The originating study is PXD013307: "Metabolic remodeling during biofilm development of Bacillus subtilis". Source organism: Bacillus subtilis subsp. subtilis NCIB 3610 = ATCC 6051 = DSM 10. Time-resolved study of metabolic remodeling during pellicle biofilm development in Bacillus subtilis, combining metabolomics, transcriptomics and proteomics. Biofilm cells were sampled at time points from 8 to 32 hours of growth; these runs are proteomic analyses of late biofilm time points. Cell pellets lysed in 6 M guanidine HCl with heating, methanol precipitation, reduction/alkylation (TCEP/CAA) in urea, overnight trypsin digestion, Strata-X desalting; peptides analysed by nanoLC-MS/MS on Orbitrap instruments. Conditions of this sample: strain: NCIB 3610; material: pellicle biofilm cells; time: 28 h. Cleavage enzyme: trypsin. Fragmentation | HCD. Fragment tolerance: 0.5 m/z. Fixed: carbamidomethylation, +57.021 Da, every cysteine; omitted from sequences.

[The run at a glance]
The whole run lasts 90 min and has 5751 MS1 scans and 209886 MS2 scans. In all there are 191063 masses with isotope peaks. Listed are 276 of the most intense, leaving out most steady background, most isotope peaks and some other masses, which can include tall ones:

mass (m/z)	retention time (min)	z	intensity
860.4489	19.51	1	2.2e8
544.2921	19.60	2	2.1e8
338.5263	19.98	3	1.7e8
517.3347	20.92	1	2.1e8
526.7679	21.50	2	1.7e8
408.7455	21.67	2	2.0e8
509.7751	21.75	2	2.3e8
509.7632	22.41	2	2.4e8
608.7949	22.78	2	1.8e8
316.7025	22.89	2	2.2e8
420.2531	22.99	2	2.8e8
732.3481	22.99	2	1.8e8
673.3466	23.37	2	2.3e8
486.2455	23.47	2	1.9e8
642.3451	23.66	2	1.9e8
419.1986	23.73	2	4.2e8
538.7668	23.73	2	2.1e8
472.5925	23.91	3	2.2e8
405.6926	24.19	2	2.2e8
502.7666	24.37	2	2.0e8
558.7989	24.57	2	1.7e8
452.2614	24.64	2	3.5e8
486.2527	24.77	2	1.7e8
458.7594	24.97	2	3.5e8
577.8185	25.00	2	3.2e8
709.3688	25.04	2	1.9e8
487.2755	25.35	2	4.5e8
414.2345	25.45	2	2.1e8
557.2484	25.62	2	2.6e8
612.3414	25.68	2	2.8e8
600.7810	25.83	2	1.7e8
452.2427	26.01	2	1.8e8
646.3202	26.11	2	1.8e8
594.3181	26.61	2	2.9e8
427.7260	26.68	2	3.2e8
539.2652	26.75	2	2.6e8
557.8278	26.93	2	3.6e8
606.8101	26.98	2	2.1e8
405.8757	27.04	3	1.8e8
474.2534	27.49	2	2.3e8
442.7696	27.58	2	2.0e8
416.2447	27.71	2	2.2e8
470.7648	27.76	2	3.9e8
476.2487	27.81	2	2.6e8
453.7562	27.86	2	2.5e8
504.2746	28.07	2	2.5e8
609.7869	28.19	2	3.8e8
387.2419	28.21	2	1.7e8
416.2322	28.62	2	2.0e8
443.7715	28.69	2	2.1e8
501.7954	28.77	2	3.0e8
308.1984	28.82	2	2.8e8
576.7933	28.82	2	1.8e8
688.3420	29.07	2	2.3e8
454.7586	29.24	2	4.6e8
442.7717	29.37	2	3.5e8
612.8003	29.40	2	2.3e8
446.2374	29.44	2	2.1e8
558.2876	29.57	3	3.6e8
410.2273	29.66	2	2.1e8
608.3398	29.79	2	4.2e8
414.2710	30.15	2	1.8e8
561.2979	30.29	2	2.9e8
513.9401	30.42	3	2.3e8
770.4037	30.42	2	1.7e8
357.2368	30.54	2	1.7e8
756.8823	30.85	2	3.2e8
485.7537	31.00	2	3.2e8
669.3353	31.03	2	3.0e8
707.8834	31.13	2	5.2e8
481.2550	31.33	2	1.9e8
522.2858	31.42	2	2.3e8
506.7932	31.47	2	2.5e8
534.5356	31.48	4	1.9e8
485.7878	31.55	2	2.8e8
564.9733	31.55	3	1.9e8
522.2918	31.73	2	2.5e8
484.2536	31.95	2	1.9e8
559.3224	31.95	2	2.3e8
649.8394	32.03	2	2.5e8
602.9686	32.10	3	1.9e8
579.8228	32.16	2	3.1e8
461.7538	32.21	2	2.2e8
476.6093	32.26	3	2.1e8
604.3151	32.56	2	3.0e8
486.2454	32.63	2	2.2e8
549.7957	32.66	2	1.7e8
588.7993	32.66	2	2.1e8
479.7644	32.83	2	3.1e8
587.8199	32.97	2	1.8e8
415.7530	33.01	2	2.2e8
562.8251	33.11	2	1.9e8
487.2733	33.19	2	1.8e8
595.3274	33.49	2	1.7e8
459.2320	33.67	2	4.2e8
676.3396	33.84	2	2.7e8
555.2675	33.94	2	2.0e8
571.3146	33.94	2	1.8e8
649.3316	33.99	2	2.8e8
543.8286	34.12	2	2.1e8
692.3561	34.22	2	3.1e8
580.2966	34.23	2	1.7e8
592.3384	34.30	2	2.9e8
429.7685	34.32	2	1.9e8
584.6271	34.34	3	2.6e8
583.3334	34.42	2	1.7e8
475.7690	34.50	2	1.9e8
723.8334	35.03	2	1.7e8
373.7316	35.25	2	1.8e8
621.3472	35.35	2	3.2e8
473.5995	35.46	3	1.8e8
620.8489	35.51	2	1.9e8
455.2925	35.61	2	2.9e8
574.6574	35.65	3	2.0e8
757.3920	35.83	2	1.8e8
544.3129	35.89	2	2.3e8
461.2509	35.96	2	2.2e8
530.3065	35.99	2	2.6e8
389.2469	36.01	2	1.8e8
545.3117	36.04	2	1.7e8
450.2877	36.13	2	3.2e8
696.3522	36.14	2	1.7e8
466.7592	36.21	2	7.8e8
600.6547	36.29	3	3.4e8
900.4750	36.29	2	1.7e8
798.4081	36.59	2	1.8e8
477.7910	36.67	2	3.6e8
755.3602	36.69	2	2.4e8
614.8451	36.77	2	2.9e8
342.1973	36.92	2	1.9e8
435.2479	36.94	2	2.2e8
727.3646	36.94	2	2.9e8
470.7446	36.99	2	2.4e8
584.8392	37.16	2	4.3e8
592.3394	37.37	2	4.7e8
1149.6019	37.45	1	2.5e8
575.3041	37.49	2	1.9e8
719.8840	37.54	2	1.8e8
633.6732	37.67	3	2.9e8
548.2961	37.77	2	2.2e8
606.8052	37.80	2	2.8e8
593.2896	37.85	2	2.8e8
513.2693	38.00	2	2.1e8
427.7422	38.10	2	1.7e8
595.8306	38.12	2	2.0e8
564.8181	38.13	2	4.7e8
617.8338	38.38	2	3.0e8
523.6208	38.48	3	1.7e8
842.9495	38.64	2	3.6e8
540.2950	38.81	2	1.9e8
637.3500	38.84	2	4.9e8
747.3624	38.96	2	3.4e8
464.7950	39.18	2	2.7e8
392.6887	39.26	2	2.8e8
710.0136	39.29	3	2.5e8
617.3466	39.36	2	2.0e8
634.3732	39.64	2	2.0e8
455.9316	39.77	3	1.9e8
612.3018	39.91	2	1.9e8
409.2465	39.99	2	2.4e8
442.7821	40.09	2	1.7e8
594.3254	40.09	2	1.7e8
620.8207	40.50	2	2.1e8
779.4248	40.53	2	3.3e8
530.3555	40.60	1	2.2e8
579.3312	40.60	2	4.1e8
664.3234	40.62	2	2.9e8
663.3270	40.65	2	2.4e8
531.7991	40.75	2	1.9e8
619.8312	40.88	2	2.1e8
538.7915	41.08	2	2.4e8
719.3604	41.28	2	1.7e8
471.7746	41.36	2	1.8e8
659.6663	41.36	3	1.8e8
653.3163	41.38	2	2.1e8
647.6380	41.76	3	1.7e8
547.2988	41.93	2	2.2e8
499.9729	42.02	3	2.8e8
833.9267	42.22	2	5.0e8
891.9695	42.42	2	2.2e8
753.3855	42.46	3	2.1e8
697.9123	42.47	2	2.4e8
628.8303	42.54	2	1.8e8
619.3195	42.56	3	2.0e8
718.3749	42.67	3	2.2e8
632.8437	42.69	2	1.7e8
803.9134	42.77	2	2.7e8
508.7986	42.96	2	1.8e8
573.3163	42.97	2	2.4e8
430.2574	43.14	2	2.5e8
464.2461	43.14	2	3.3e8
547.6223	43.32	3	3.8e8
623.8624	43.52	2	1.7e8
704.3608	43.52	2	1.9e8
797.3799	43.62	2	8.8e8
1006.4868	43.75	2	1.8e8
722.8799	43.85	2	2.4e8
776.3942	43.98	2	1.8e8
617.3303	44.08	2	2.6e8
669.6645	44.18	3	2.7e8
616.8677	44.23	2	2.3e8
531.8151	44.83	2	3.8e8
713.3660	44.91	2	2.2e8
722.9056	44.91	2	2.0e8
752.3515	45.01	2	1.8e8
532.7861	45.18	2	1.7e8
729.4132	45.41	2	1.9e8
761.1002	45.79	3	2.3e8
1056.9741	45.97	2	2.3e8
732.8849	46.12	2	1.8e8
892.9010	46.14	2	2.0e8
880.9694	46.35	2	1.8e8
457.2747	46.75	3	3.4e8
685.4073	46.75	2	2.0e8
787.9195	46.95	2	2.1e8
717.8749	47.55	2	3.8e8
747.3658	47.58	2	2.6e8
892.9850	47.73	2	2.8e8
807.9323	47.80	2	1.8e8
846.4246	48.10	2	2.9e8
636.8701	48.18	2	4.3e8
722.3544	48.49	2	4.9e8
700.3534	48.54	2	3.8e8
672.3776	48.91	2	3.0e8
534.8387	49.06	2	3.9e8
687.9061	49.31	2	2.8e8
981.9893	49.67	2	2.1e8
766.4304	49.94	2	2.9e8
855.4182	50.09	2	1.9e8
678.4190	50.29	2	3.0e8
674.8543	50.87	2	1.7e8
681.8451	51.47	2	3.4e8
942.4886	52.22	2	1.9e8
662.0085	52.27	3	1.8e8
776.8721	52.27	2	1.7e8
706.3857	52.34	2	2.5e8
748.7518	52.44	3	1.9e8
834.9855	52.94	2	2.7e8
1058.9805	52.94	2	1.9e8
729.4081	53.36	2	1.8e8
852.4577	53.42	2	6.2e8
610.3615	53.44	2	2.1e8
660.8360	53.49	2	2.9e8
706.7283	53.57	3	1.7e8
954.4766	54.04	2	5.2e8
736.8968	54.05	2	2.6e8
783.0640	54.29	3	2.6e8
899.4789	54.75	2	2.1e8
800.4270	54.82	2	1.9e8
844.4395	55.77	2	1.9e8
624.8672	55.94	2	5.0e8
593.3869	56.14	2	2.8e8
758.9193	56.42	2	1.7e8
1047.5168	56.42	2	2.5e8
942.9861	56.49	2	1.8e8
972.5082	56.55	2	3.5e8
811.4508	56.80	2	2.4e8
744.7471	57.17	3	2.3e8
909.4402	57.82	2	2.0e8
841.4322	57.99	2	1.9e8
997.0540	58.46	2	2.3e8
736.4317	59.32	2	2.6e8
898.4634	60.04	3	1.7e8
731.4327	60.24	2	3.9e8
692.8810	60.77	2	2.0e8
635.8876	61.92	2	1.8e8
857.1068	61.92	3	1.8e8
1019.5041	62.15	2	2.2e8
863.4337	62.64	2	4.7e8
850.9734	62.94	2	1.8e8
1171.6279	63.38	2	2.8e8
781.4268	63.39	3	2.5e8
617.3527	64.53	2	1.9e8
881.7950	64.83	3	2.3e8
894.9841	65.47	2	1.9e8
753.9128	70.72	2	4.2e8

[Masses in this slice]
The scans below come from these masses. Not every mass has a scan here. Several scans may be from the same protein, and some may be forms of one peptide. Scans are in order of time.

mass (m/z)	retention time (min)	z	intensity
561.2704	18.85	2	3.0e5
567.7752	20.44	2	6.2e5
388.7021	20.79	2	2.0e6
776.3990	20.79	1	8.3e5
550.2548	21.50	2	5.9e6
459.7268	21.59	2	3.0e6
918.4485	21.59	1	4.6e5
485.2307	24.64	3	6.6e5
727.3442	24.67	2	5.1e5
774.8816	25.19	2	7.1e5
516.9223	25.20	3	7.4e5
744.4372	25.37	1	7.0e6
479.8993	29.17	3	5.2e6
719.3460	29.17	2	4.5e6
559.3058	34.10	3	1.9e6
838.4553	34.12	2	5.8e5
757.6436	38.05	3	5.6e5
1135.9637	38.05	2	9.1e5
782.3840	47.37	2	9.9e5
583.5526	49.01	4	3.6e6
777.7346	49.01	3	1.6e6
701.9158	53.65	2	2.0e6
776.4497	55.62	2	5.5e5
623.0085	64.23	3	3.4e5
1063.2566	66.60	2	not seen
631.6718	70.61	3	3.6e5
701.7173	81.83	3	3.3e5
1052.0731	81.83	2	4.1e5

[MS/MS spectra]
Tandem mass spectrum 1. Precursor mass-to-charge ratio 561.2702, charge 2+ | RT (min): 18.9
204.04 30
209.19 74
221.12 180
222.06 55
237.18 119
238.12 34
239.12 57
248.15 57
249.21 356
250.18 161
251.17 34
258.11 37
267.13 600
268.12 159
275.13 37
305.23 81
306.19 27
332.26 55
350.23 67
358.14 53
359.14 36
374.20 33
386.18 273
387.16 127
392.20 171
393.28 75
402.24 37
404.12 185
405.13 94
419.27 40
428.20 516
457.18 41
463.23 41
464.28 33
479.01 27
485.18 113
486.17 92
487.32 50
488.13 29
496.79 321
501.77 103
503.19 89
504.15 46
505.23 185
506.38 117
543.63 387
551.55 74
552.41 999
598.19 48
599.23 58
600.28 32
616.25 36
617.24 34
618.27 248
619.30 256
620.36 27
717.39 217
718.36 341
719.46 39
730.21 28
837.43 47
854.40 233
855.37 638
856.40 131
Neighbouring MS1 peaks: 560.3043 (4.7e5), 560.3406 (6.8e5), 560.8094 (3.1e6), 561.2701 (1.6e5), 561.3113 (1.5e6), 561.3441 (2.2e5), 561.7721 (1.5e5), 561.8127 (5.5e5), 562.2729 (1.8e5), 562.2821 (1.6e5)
Fragment matches: y2 275.13, y3 404.12, y4 505.23, y5 618.27, b7 718.36, y2-NH3 258.11, y3-H2O 386.18, b6-H2O 599.23, precursor-H2O 2+ 552.41
Possible peptides:
1) TGEDTLTEQK, probability 99%

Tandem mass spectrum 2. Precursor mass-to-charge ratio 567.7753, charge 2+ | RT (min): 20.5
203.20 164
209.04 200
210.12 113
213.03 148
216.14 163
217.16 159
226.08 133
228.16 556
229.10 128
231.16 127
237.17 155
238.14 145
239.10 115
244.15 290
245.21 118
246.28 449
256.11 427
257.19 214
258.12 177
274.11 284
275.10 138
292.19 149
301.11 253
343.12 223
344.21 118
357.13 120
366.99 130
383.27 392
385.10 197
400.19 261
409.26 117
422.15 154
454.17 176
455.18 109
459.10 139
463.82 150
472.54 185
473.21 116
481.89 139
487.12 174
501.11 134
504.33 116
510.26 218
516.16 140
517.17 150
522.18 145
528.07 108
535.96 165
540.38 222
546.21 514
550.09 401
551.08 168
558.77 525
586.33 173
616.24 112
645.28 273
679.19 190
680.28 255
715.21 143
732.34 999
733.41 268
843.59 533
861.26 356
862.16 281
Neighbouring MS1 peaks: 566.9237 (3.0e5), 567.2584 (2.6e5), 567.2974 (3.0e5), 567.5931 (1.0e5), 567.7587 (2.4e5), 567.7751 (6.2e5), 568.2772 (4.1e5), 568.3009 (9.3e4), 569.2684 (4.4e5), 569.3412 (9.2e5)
Fragment matches: y2 246.28, y3 383.27, y4 546.21, y5 645.28, y6 732.34, y7 861.26, y8 2+ 481.89, b3 274.11, y2-H2O 228.16, b3-H2O 256.11, b4-H2O 385.10, precursor-H2O 2+ 558.77, y6 M+1 733.41
Possible peptides:
1) DGTESVYHVK, probability 99%

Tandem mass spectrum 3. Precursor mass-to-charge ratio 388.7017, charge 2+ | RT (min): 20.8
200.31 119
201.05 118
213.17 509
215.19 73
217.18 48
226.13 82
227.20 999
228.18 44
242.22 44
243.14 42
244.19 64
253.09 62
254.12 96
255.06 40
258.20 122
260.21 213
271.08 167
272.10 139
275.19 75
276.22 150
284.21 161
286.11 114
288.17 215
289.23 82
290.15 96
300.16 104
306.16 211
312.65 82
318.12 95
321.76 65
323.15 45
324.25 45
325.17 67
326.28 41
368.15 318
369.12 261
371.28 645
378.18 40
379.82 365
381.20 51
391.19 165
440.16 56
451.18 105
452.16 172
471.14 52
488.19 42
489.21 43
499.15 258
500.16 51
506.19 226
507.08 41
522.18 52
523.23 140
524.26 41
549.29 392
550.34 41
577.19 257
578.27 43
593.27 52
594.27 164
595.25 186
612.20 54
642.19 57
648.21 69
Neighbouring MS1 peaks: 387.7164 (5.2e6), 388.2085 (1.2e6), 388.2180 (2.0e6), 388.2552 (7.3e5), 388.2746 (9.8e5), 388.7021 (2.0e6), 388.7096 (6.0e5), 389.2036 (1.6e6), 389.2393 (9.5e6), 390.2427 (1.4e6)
Fragment matches: y2 260.21, y3 391.19, y4 506.19, y5 577.19, y6 648.21, b3 271.08, y2-H2O 242.22, y4-H2O 488.19, b3-H2O 253.09, b4-H2O 368.15, b5-H2O 499.15, b6-H2O 612.20, b3-NH3 or y4 2+ 254.12, precursor-H2O 2+ 379.82, y4 M+1 507.08, y5 M+1 578.27
Possible peptides:
1) QAADMIK, probability 99%

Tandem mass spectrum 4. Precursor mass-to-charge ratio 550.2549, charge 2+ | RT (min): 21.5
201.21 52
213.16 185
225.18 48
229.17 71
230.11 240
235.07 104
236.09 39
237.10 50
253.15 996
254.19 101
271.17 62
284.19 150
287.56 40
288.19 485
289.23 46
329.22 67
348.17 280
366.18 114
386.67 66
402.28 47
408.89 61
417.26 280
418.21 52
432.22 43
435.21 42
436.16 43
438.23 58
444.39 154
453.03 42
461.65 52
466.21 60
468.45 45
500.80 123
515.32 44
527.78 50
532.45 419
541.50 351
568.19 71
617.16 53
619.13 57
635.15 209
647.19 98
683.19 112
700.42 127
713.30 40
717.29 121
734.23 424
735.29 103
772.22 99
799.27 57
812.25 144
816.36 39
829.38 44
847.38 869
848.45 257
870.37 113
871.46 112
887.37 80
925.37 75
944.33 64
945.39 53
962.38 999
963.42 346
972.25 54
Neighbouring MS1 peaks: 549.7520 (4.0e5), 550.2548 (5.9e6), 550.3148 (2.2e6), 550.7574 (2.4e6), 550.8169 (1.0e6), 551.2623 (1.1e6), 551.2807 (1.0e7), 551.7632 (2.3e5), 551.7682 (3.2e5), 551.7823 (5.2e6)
Fragment matches: y2 288.19, y3 417.26, y4 532.45, y5 647.19, y6 734.23, y7 847.38, y8 962.38, b2 253.15, b3 366.18, b5 568.19, b6 683.19, b7 812.25, b8 925.37, y2-NH3 271.17, y4-NH3 515.32, y6-NH3 717.29, y7-H2O 829.38, y8-H2O 944.33, b2-H2O 235.07, b3-H2O 348.17, b4-H2O 435.21, a2 225.18, precursor-H2O 2+ 541.50, y3 M+1 418.21, y6 M+1 735.29, y7 M+1 848.45, y8 M+1 963.42
Possible peptides:
1) HDLSDDELR, probability 99%

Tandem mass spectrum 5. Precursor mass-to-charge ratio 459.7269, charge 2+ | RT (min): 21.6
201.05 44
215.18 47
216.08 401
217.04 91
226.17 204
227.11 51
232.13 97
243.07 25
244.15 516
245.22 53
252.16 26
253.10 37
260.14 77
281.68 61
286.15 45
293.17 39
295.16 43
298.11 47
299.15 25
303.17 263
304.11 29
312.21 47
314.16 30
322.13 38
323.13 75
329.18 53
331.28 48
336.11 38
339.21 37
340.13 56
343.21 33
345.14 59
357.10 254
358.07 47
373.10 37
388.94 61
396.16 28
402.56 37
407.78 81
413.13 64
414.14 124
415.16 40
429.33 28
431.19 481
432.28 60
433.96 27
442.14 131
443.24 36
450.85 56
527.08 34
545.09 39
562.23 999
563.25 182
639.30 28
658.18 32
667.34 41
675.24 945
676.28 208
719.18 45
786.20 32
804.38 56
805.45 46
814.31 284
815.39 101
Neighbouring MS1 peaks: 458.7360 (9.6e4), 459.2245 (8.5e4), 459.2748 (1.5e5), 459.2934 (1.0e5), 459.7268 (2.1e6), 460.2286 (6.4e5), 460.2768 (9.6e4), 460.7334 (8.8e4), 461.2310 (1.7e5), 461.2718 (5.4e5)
Fragment matches: y2 232.13, y3 303.17, y4 431.19, y5 562.23, y6 675.24, y7 804.38, b2 244.15, b3 357.10, y3-NH3 286.15, y4-NH3 414.14, b2-H2O 226.17, b3-H2O 339.21, b3-NH3 340.13, a2 216.08, a3 329.18, b3 M+1 358.07, y4-NH3 M+1 415.16, y4 M+1 432.28, y5 M+1 563.25, y6 M+1 676.28
Possible peptides:
1) NELMQAGR, probability 99%

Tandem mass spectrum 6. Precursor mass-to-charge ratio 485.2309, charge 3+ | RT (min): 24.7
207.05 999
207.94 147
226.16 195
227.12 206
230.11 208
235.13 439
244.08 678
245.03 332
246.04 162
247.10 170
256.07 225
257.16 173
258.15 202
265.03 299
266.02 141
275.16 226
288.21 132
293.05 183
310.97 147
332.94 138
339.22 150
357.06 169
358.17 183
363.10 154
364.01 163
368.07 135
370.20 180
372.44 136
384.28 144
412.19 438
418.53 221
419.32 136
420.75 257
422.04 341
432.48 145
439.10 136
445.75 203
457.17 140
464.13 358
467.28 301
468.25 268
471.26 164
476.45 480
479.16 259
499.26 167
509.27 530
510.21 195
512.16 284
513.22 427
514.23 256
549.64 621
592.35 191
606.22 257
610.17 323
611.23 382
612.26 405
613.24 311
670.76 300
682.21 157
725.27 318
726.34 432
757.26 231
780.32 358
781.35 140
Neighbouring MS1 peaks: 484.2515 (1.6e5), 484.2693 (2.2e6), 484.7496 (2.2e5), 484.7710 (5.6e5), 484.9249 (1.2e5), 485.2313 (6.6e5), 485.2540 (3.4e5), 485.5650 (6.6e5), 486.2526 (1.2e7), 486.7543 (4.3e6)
Fragment matches: y2 275.16, y3 412.19, y4 509.27, y7 780.32, b2 235.13, b3 364.01, y2-NH3 258.15, a2 207.05, y8 2+ or b8-H2O 2+ 464.13, y5 or y10 2+ 610.17, y4 M+1 510.21, y7 M+1 781.35
Possible peptides:
1) AYEYM[+15.9949]GLTPHQK, probability 99%

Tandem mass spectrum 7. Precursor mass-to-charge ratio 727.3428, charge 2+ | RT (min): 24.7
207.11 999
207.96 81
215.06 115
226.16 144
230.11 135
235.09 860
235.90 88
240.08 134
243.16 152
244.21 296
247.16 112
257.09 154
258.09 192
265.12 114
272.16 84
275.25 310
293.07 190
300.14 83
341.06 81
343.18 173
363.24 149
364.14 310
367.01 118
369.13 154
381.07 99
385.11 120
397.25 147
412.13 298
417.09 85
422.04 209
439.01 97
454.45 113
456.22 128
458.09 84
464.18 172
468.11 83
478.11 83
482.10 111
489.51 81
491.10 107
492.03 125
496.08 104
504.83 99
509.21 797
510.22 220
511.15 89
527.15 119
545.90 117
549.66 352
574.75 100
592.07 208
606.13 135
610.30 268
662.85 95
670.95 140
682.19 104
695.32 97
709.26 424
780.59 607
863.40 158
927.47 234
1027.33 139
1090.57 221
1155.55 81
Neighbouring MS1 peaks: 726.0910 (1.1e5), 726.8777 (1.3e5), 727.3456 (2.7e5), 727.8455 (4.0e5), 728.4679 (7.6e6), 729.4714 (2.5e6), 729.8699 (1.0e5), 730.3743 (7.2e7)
Same neutral mass as scan 6, at another charge and at about the same time. The peaks in common include scan 6's b2, b3, y2, y3 and y7.
Fragment matches: y2 275.25, y3 412.13, y5 610.30, y7 780.59, y8 927.47, y8 2+ 464.18, y9 1090.57, y9 2+ 545.90, b2 235.09, b3 364.14, b4 527.15, y2-NH3 258.09, a2 207.11, y4 or b4-H2O 509.21
Possible peptides:
1) AYEYM[+15.9949]GLTPHQK, probability 99%

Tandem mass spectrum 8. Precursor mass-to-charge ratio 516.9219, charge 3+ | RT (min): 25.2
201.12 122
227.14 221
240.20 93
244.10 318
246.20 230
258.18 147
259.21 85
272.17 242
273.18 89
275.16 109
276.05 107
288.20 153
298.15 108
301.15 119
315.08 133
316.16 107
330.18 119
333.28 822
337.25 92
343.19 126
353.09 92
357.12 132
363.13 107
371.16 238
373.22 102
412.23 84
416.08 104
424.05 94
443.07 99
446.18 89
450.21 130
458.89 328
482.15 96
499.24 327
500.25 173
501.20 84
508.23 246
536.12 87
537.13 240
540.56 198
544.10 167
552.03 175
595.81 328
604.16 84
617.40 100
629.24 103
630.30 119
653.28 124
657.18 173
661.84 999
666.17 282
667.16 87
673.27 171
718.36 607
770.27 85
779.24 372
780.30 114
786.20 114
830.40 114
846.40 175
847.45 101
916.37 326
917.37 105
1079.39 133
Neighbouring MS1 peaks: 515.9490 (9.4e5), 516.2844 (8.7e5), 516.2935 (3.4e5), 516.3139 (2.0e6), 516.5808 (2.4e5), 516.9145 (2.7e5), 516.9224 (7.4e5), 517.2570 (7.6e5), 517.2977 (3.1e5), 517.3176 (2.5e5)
Fragment matches: y2 276.05, y3 363.13, y4 450.21, y5 537.13, y6 666.17, y6 2+ 333.28, y7 779.24, y8 916.37, y8 2+ 458.89, y9 1079.39, y10 2+ 604.16, y11 2+ 661.84, y12 2+ 718.36, b2 227.14, b6 770.27, y6 M+1 667.16, y7 M+1 780.30, y8 M+1 917.37
Possible peptides:
1) IIDQYHIESSSEK, probability 99%

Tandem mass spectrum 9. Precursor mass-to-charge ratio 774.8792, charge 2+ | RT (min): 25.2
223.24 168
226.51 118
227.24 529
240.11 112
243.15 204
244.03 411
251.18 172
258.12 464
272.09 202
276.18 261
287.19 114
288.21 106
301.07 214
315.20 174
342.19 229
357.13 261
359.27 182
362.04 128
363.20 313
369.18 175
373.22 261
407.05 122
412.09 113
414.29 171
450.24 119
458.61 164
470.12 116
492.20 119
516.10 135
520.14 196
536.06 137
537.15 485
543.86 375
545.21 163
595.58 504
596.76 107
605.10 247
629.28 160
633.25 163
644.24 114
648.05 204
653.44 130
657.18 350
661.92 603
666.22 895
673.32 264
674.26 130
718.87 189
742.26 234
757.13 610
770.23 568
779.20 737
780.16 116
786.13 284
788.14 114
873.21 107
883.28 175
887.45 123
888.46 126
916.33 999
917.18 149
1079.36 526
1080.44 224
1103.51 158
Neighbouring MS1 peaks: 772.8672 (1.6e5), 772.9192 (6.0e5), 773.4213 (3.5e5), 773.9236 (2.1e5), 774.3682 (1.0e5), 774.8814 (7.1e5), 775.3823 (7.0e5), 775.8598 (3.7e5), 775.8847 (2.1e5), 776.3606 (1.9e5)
The same neutral mass as scan 8, at another charge and at about the same time. Recurring here: that scan's y4, y5, y6, y7, y8, y8 2+, y9 and y11 2+.
Fragment matches: y2 276.18, y3 363.20, y4 450.24, y5 537.15, y6 666.22, y7 779.20, y8 916.33, y8 2+ 458.61, y9 1079.36, y11 2+ 661.92, b2 227.24, b3 342.19, b4 470.12, b5 633.25, b6 770.23, b7 883.28, y5-NH3 520.14, y7 M+1 780.16, y8 M+1 917.18, y9 M+1 1080.44
Possible peptides:
1) IIDQYHIESSSEK, probability 99%

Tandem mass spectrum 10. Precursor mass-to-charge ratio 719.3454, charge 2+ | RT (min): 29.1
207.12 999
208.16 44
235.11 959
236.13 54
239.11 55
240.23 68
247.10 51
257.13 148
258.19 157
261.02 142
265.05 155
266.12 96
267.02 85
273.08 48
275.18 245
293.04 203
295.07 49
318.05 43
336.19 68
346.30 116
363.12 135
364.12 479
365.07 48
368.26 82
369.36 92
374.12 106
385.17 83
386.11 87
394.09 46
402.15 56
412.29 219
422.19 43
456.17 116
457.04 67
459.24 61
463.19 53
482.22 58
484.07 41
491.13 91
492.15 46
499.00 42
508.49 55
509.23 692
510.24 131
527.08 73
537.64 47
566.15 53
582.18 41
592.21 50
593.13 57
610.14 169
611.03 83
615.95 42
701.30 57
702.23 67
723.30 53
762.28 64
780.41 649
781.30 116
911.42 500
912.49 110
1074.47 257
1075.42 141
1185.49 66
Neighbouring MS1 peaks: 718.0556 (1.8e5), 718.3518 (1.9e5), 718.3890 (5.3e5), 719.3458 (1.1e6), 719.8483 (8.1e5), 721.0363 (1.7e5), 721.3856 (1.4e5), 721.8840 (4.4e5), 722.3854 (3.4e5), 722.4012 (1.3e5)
Compared with scan 6, this peptide measures about 15.99 Da lighter. Shared peaks include that scan's b2, b3, y2, y3, y4 and y7.
Fragment matches: y2 275.18, y3 412.29, y4 509.23, y6 723.30, y7 780.41, y8 911.42, y8 2+ 456.17, y9 1074.47, b2 235.11, b3 364.12, b4 527.08, y2-H2O 257.13, y2-NH3 258.19, y5-H2O 592.21, y10-H2O 1185.49, a2 207.12, a3 336.19, b3 M+1 365.07, y4 M+1 510.24, y7 M+1 781.30, y8 M+1 912.49, y9 M+1 1075.42
Possible peptides:
1) AYEYMGLTPHQK, probability 99%

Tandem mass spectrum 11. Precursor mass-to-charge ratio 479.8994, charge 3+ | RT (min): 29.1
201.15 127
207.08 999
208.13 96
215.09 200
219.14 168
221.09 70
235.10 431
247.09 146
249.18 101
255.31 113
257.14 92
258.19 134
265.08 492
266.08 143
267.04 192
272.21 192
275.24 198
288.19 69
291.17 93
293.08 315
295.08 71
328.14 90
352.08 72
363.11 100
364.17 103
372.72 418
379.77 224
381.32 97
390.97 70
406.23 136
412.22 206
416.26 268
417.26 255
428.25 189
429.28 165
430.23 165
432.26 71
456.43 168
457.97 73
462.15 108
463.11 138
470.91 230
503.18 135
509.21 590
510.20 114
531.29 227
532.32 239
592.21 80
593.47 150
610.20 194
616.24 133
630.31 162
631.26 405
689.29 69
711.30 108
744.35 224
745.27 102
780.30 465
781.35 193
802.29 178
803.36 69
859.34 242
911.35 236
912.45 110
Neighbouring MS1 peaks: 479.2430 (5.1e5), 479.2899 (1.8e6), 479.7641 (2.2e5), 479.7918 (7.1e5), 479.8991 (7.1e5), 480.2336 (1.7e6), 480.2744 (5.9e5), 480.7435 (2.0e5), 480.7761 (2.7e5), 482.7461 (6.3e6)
The same neutral mass as scan 10, in a different charge state and at about the same time. Shared peaks include that scan's b2, b3, y2, y3, y4, y7 and y8.
Fragment matches: y2 275.24, y3 412.22, y4 509.21, y5 610.20, y7 780.30, y7 2+ 390.97, y8 911.35, b2 235.10, b3 364.17, y2-H2O 257.14, y5-H2O 592.21, a2 207.08, y4 M+1 510.20, y7 M+1 781.35, y8 M+1 912.45
Possible peptides:
1) AYEYMGLTPHQK, probability 99%

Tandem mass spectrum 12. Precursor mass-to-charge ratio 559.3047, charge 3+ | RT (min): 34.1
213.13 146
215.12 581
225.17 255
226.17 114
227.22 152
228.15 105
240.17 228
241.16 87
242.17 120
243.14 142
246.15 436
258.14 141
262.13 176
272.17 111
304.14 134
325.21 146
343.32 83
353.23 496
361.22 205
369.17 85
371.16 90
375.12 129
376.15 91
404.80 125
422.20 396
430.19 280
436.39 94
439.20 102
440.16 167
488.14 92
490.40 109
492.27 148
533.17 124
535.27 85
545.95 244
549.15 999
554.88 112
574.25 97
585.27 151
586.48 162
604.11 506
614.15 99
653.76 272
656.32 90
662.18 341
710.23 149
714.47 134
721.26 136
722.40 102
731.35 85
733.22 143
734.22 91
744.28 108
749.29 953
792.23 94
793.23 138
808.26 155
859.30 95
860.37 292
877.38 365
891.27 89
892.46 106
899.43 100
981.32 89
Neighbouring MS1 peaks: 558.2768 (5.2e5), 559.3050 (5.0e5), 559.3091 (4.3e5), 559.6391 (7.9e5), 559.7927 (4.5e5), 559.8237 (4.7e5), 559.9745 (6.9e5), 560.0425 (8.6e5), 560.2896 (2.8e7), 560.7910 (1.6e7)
Fragment matches: y2 262.13, y3 375.12, y4 488.14, y5 585.27, y6 656.32, y9 2+ 490.40, y11 2+ 604.11, y13 2+ 710.23, b2 258.14, b3 371.16, b2-H2O 240.17, b3-H2O 353.23
Possible peptides:
1) EQIVVQDAHAPIIDK, probability 99%

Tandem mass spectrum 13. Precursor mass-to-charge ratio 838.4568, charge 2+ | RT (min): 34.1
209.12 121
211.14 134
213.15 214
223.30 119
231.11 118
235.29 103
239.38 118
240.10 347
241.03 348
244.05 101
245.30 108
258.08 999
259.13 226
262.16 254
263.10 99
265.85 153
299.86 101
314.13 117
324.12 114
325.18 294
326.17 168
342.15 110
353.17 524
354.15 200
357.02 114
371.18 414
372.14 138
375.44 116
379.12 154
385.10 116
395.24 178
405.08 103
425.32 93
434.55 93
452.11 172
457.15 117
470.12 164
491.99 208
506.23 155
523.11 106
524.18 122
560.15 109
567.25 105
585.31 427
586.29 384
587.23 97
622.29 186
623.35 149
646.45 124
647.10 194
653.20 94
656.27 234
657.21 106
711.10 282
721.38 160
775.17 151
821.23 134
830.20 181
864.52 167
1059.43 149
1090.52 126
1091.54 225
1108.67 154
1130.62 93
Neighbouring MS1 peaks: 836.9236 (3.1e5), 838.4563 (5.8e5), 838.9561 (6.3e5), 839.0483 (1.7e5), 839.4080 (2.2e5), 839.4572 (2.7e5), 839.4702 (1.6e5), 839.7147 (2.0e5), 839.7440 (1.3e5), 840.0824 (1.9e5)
Same neutral mass as scan 12, at another charge and at about the same time. The peaks in common include that scan's b2, b3, y2, y5 and y6.
Fragment matches: y2 262.16, y5 585.31, y6 656.27, y8 864.52, b2 258.08, b3 371.18, b4 470.12, b10 1091.54, y10-NH3 1090.52, b2-H2O 240.10, b2-NH3 241.03, b3-H2O 353.17, b3 M+1 372.14, y6 M+1 657.21
Possible peptides:
1) EQIVVQDAHAPIIDK, probability 99%

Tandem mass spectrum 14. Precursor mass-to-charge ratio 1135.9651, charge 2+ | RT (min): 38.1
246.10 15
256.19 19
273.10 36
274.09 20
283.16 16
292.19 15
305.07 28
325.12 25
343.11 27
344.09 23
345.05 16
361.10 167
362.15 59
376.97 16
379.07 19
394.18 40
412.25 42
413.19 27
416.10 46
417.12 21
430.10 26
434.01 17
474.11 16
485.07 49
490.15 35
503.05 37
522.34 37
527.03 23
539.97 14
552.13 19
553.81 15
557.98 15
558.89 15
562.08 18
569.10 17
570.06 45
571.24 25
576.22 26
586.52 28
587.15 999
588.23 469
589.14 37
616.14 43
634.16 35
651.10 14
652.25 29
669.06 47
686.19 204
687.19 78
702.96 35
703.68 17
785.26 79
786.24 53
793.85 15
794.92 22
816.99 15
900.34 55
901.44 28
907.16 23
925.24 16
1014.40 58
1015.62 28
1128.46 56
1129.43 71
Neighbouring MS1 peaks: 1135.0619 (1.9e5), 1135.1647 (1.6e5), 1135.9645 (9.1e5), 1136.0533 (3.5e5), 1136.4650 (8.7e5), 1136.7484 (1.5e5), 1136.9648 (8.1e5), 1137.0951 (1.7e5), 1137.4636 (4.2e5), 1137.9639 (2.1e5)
Fragment matches: y3 361.10, y4 490.15, y5 587.15, y6 686.19, y7 785.26, y8 900.34, y9 1014.40, y10 1128.46, b6 652.25, y3-H2O 343.11, b4-H2O 416.10, b5-H2O 503.05, b6-H2O 634.16, b8-H2O 907.16, y3 M+1 362.15, y5 M+1 588.23, y6 M+1 687.19, y8 M+1 901.44
Possible peptides:
1) ESGCSMCLSMNNDVVPEGER, probability 99%

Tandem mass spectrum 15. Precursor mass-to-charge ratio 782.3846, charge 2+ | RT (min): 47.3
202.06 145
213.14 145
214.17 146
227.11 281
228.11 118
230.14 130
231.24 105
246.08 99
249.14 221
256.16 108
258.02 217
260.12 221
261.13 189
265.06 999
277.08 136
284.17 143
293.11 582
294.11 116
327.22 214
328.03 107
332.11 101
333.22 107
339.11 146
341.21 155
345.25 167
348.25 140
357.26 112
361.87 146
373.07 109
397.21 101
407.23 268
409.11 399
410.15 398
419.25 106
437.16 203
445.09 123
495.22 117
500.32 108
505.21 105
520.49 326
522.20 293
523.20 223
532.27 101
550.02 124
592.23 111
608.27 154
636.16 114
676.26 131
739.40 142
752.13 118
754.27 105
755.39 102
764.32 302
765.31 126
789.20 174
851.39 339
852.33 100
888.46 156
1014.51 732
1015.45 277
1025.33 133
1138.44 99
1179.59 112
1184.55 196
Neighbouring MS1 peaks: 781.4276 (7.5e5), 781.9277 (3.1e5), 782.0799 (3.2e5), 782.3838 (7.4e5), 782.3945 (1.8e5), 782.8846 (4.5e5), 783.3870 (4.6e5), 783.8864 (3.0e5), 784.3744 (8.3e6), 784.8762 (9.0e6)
Fragment matches: y2 260.12, y3 407.23, y4 520.49, y6 764.32, y7 851.39, y8 1014.51, y10 1184.55, b2 293.11, b4 437.16, b5-H2O 532.27, a2 265.06, a4 409.11, a5 522.20, y6 M+1 765.31, y7 M+1 852.33, y8 M+1 1015.45
Possible peptides:
1) YESGIYSDELFLK, probability 99%

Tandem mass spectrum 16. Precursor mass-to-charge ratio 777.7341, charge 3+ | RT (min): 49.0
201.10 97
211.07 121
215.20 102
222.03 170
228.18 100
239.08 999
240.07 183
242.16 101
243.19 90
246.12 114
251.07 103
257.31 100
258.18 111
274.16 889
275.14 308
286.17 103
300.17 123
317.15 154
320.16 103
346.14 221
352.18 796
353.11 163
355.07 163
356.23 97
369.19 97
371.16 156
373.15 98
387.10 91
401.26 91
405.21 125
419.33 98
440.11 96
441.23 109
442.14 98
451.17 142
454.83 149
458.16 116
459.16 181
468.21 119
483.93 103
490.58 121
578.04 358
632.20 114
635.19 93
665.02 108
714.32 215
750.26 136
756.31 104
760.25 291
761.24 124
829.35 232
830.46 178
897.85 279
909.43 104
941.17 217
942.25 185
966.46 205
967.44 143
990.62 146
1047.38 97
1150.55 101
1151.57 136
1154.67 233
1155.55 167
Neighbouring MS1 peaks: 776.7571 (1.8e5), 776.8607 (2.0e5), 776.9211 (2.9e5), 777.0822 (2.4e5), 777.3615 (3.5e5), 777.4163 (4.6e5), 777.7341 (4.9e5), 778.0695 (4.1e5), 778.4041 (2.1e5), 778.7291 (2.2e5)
Fragment matches: y2 274.16, y7 829.35, y8 966.46, y8 2+ 483.93, y10 1150.55, y18 2+ 941.17, y19 2+ 990.62, b2 239.08, b3 352.18, b4 451.17, b8 2+ 419.33, b9 2+ 454.83, y3-H2O 371.16, a2 211.07, y5 or b6 635.19, b3 M+1 353.11, y8 M+1 967.44
Possible peptides:
1) THLVSPAMAAMAAIHGHFVDVR, probability 99%

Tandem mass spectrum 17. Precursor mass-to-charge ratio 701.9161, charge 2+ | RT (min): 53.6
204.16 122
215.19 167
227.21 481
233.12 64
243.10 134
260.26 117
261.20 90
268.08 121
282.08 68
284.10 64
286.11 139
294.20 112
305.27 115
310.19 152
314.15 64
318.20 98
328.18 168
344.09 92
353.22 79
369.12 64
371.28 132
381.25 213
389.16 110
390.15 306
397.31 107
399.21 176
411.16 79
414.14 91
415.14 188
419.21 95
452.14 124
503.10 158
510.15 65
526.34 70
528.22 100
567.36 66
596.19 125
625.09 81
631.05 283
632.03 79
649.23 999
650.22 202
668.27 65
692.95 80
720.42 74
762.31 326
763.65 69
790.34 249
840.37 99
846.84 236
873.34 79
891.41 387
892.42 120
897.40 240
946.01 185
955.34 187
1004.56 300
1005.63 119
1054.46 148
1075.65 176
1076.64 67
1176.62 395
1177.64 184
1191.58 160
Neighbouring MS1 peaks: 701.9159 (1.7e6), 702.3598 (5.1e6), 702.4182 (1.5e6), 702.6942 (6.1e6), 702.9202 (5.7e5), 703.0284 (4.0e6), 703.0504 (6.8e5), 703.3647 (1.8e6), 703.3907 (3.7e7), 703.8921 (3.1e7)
Fragment matches: y2 260.26, y3 389.16, y5 649.23, y6 762.31, y7 891.41, y8 1004.56, y9 1075.65, y10 1176.62, b2 227.21, b3 328.18, b4 399.21, y2-NH3 243.10, y7-H2O 873.34, b3-H2O 310.19, b4-H2O 381.25, a4 or y3-H2O 371.28, precursor-H2O 2+ 692.95, y5 M+1 650.22, y7 M+1 892.42, y8 M+1 1005.63, y9 M+1 1076.64, y10 M+1 1177.64
Possible peptides:
1) ILTAIEIPYELK, probability 99%

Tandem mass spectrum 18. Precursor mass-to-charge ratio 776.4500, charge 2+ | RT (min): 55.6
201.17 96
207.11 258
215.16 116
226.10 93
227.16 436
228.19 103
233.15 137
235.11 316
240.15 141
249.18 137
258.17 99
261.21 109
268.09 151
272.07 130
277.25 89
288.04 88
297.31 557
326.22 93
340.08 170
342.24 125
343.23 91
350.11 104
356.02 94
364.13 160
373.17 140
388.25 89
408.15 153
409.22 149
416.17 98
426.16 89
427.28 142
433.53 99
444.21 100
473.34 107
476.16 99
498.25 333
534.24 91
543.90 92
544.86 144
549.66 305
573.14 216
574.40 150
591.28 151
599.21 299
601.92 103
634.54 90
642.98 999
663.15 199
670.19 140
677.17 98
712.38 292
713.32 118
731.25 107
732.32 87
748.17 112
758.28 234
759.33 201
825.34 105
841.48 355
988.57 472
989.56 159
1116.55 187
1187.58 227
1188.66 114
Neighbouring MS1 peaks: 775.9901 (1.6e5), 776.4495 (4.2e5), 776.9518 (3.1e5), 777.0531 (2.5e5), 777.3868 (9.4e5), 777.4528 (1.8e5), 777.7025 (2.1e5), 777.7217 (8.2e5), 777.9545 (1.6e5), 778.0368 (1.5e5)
Fragment matches: y2 288.04, y4 498.25, y5 599.21, y6 712.38, y7 841.48, y8 988.57, y9 1116.55, y10 1187.58, y11 2+ 642.98, b3 268.09, a3 240.15, a5 408.15, y6 M+1 713.32, y8 M+1 989.56, y10 M+1 1188.66
Possible peptides:
1) GPIPAQFEITPILR, probability 99%

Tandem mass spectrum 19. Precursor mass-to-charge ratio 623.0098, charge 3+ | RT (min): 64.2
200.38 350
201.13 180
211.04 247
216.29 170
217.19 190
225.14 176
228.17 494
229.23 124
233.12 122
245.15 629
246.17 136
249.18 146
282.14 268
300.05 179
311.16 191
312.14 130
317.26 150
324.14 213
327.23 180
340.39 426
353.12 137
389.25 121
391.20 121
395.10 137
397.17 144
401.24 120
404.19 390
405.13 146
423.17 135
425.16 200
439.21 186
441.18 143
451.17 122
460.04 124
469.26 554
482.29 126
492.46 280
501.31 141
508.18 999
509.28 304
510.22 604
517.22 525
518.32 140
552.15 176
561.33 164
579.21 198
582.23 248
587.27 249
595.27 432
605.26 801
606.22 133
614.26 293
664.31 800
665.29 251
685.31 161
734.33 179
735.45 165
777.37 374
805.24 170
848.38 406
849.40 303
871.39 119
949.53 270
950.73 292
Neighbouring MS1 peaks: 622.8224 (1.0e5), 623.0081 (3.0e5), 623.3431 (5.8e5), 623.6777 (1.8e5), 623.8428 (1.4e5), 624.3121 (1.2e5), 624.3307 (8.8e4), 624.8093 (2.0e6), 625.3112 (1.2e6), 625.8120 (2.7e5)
Fragment matches: y3 451.17, y4 508.18, y6 734.33, y7 848.38, y8 949.53, b2 228.17, b3 327.23, b4 441.18, b7 805.24, b8 2+ 460.04, b9 2+ 510.22, b2-NH3 211.04, b4-H2O 423.17, y4 M+1 509.28
Possible peptides:
1) NIVNSYNITNILGYLR, probability 99%

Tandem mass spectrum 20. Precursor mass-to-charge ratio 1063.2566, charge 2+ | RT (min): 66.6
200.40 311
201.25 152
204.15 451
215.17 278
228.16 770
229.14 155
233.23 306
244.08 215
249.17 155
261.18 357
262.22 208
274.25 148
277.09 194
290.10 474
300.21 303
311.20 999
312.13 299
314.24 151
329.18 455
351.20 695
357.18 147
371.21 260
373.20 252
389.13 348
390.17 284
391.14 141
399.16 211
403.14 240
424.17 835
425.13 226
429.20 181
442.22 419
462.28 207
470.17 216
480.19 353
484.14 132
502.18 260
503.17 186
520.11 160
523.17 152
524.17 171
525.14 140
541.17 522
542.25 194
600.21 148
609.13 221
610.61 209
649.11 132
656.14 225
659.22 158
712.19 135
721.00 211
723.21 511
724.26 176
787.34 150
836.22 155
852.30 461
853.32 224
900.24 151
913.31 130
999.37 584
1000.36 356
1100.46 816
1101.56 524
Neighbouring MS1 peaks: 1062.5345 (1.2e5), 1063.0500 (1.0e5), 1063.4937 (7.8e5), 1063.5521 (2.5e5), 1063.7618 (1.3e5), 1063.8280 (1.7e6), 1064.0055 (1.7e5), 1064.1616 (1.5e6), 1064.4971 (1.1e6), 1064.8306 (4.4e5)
Fragment matches: nothing assigned
Possible peptides: no peptide assigned

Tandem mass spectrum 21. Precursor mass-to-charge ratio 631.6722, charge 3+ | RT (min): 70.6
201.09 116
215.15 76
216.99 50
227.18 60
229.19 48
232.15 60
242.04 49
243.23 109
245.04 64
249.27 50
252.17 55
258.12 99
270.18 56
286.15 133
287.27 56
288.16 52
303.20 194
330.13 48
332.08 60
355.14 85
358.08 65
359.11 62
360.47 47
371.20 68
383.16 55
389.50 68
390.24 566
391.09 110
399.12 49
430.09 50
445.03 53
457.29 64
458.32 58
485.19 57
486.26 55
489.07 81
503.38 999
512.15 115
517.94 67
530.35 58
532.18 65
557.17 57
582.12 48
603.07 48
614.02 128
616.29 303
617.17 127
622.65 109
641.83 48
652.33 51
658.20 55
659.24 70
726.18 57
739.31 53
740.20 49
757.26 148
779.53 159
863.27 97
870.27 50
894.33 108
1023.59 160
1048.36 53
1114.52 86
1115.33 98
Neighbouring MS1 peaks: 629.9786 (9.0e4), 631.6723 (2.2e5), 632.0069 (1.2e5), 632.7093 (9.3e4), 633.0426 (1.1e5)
Fragment matches: nothing assigned
Possible peptides: no peptide assigned

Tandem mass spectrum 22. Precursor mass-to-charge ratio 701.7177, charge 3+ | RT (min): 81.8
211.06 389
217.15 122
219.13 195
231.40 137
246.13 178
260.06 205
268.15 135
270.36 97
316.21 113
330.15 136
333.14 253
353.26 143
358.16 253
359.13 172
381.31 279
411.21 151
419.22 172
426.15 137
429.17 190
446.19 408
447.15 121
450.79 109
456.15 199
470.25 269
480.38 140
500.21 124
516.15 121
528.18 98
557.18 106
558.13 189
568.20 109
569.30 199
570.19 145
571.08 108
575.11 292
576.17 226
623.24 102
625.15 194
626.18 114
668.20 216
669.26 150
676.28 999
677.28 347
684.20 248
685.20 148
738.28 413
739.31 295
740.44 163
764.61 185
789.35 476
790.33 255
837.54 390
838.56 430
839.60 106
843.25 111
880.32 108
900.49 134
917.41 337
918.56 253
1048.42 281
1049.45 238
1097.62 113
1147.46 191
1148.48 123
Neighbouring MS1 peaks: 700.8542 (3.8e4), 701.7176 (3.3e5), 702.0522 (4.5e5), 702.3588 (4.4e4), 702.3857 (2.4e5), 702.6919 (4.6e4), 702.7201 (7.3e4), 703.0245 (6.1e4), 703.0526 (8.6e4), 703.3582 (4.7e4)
Fragment matches: y2 246.13, y3 333.14, y4 446.19, y5 575.11, y6 676.28, y7 789.35, y8 917.41, y9 1048.42, y10 1147.46, y15 2+ 837.54, b2 219.13, b4 429.17, b10 2+ 528.18, y5-H2O 557.18, b5-H2O or y5-NH3 558.13, y4 M+1 447.15, y6 M+1 677.28, y7 M+1 790.33, y8 M+1 918.56, y9 M+1 1049.45, y10 M+1 1148.48
Possible peptides:
1) SMPLFPIGIVMQLTELSAR, probability 99%

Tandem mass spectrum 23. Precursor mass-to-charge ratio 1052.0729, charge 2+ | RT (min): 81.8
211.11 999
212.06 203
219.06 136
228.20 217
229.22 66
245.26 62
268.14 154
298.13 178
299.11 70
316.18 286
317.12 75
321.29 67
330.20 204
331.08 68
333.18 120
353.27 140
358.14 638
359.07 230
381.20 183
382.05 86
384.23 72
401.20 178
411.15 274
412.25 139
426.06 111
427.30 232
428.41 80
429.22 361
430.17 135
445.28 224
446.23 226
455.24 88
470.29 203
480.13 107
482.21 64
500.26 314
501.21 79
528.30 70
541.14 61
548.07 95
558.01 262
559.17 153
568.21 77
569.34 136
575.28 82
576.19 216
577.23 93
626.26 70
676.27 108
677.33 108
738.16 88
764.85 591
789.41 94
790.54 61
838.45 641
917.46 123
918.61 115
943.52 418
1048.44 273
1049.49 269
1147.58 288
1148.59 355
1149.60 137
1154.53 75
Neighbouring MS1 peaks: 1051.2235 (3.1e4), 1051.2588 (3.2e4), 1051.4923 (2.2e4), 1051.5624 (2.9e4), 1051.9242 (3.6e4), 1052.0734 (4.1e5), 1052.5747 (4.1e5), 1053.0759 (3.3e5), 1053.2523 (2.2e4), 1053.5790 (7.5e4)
Same neutral mass as scan 22, at another charge and at about the same time. The peaks in common include that scan's y3, y4, y5, y6, y7, y8, y9 and y10.
Fragment matches: y3 333.18, y4 446.23, y5 575.28, y6 676.27, y7 789.41, y8 917.46, y9 1048.44, y10 1147.58, y14 2+ 764.85, y15 2+ 838.45, y17 2+ 943.52, b2 219.06, b3 316.18, b4 429.22, b5 576.19, y2-H2O 228.20, b3-H2O 298.13, b4-H2O 411.15, a4 401.20, b4 M+1 430.17, b5 M+1 577.23, y7 M+1 790.54
Possible peptides:
1) SMPLFPIGIVMQLTELSAR, probability 99%

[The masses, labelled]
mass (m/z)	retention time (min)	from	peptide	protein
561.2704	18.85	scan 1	TGEDTLTEQK	yokA
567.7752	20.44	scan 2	DGTESVYHVK	yokA
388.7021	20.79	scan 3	QAADMIK	leuC
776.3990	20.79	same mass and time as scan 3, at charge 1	QAADMIK	leuC
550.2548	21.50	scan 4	HDLSDDELR	glnR
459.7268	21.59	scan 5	NELMQAGR	glnR
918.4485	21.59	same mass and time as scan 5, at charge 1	NELMQAGR	glnR
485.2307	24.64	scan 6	AYEYM[+15.9949]GLTPHQK	leuC
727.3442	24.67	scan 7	AYEYM[+15.9949]GLTPHQK	leuC
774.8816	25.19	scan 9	IIDQYHIESSSEK	yokA
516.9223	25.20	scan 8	IIDQYHIESSSEK	yokA
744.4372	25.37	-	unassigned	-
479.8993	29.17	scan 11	AYEYMGLTPHQK	leuC
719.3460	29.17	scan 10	AYEYMGLTPHQK	leuC
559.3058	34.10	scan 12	EQIVVQDAHAPIIDK	yokA
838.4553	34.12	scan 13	EQIVVQDAHAPIIDK	yokA
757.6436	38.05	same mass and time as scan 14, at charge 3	ESGCSMCLSMNNDVVPEGER	leuC
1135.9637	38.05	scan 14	ESGCSMCLSMNNDVVPEGER	leuC
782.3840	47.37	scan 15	YESGIYSDELFLK	yokA
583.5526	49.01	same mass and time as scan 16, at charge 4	THLVSPAMAAMAAIHGHFVDVR	leuC
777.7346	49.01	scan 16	THLVSPAMAAMAAIHGHFVDVR	leuC
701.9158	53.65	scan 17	ILTAIEIPYELK	yokA
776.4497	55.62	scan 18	GPIPAQFEITPILR	yokA
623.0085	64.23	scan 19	NIVNSYNITNILGYLR	yokA
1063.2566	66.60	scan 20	unassigned	-
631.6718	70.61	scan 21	unassigned	-
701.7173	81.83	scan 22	SMPLFPIGIVMQLTELSAR	glnR
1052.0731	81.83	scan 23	SMPLFPIGIVMQLTELSAR	glnR

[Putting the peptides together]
- Scans 1, 2, 8, 9, 12, 13, 15, 17, 18 and 19: 8 peptides of Resolvase homolog YokA (yokA, O32006). These scans cover residues 5-20, 32-41, 47-58, 272-286, 340-349, 431-443, 484-496 and 518-531 of its 545 residues.
- Scans 3, 6, 7, 10, 11, 14 and 16: 4 peptides of 3-isopropylmalate dehydratase large subunit (leuC, P80858). These scans cover residues 322-333, 357-363, 404-423 and 442-463 of its 472 residues.
- Scans 4, 5, 22 and 23: 3 peptides of HTH-type transcriptional regulator GlnR (glnR, P37582). These scans cover residues 8-26, 98-106 and 111-118 of its 135 residues.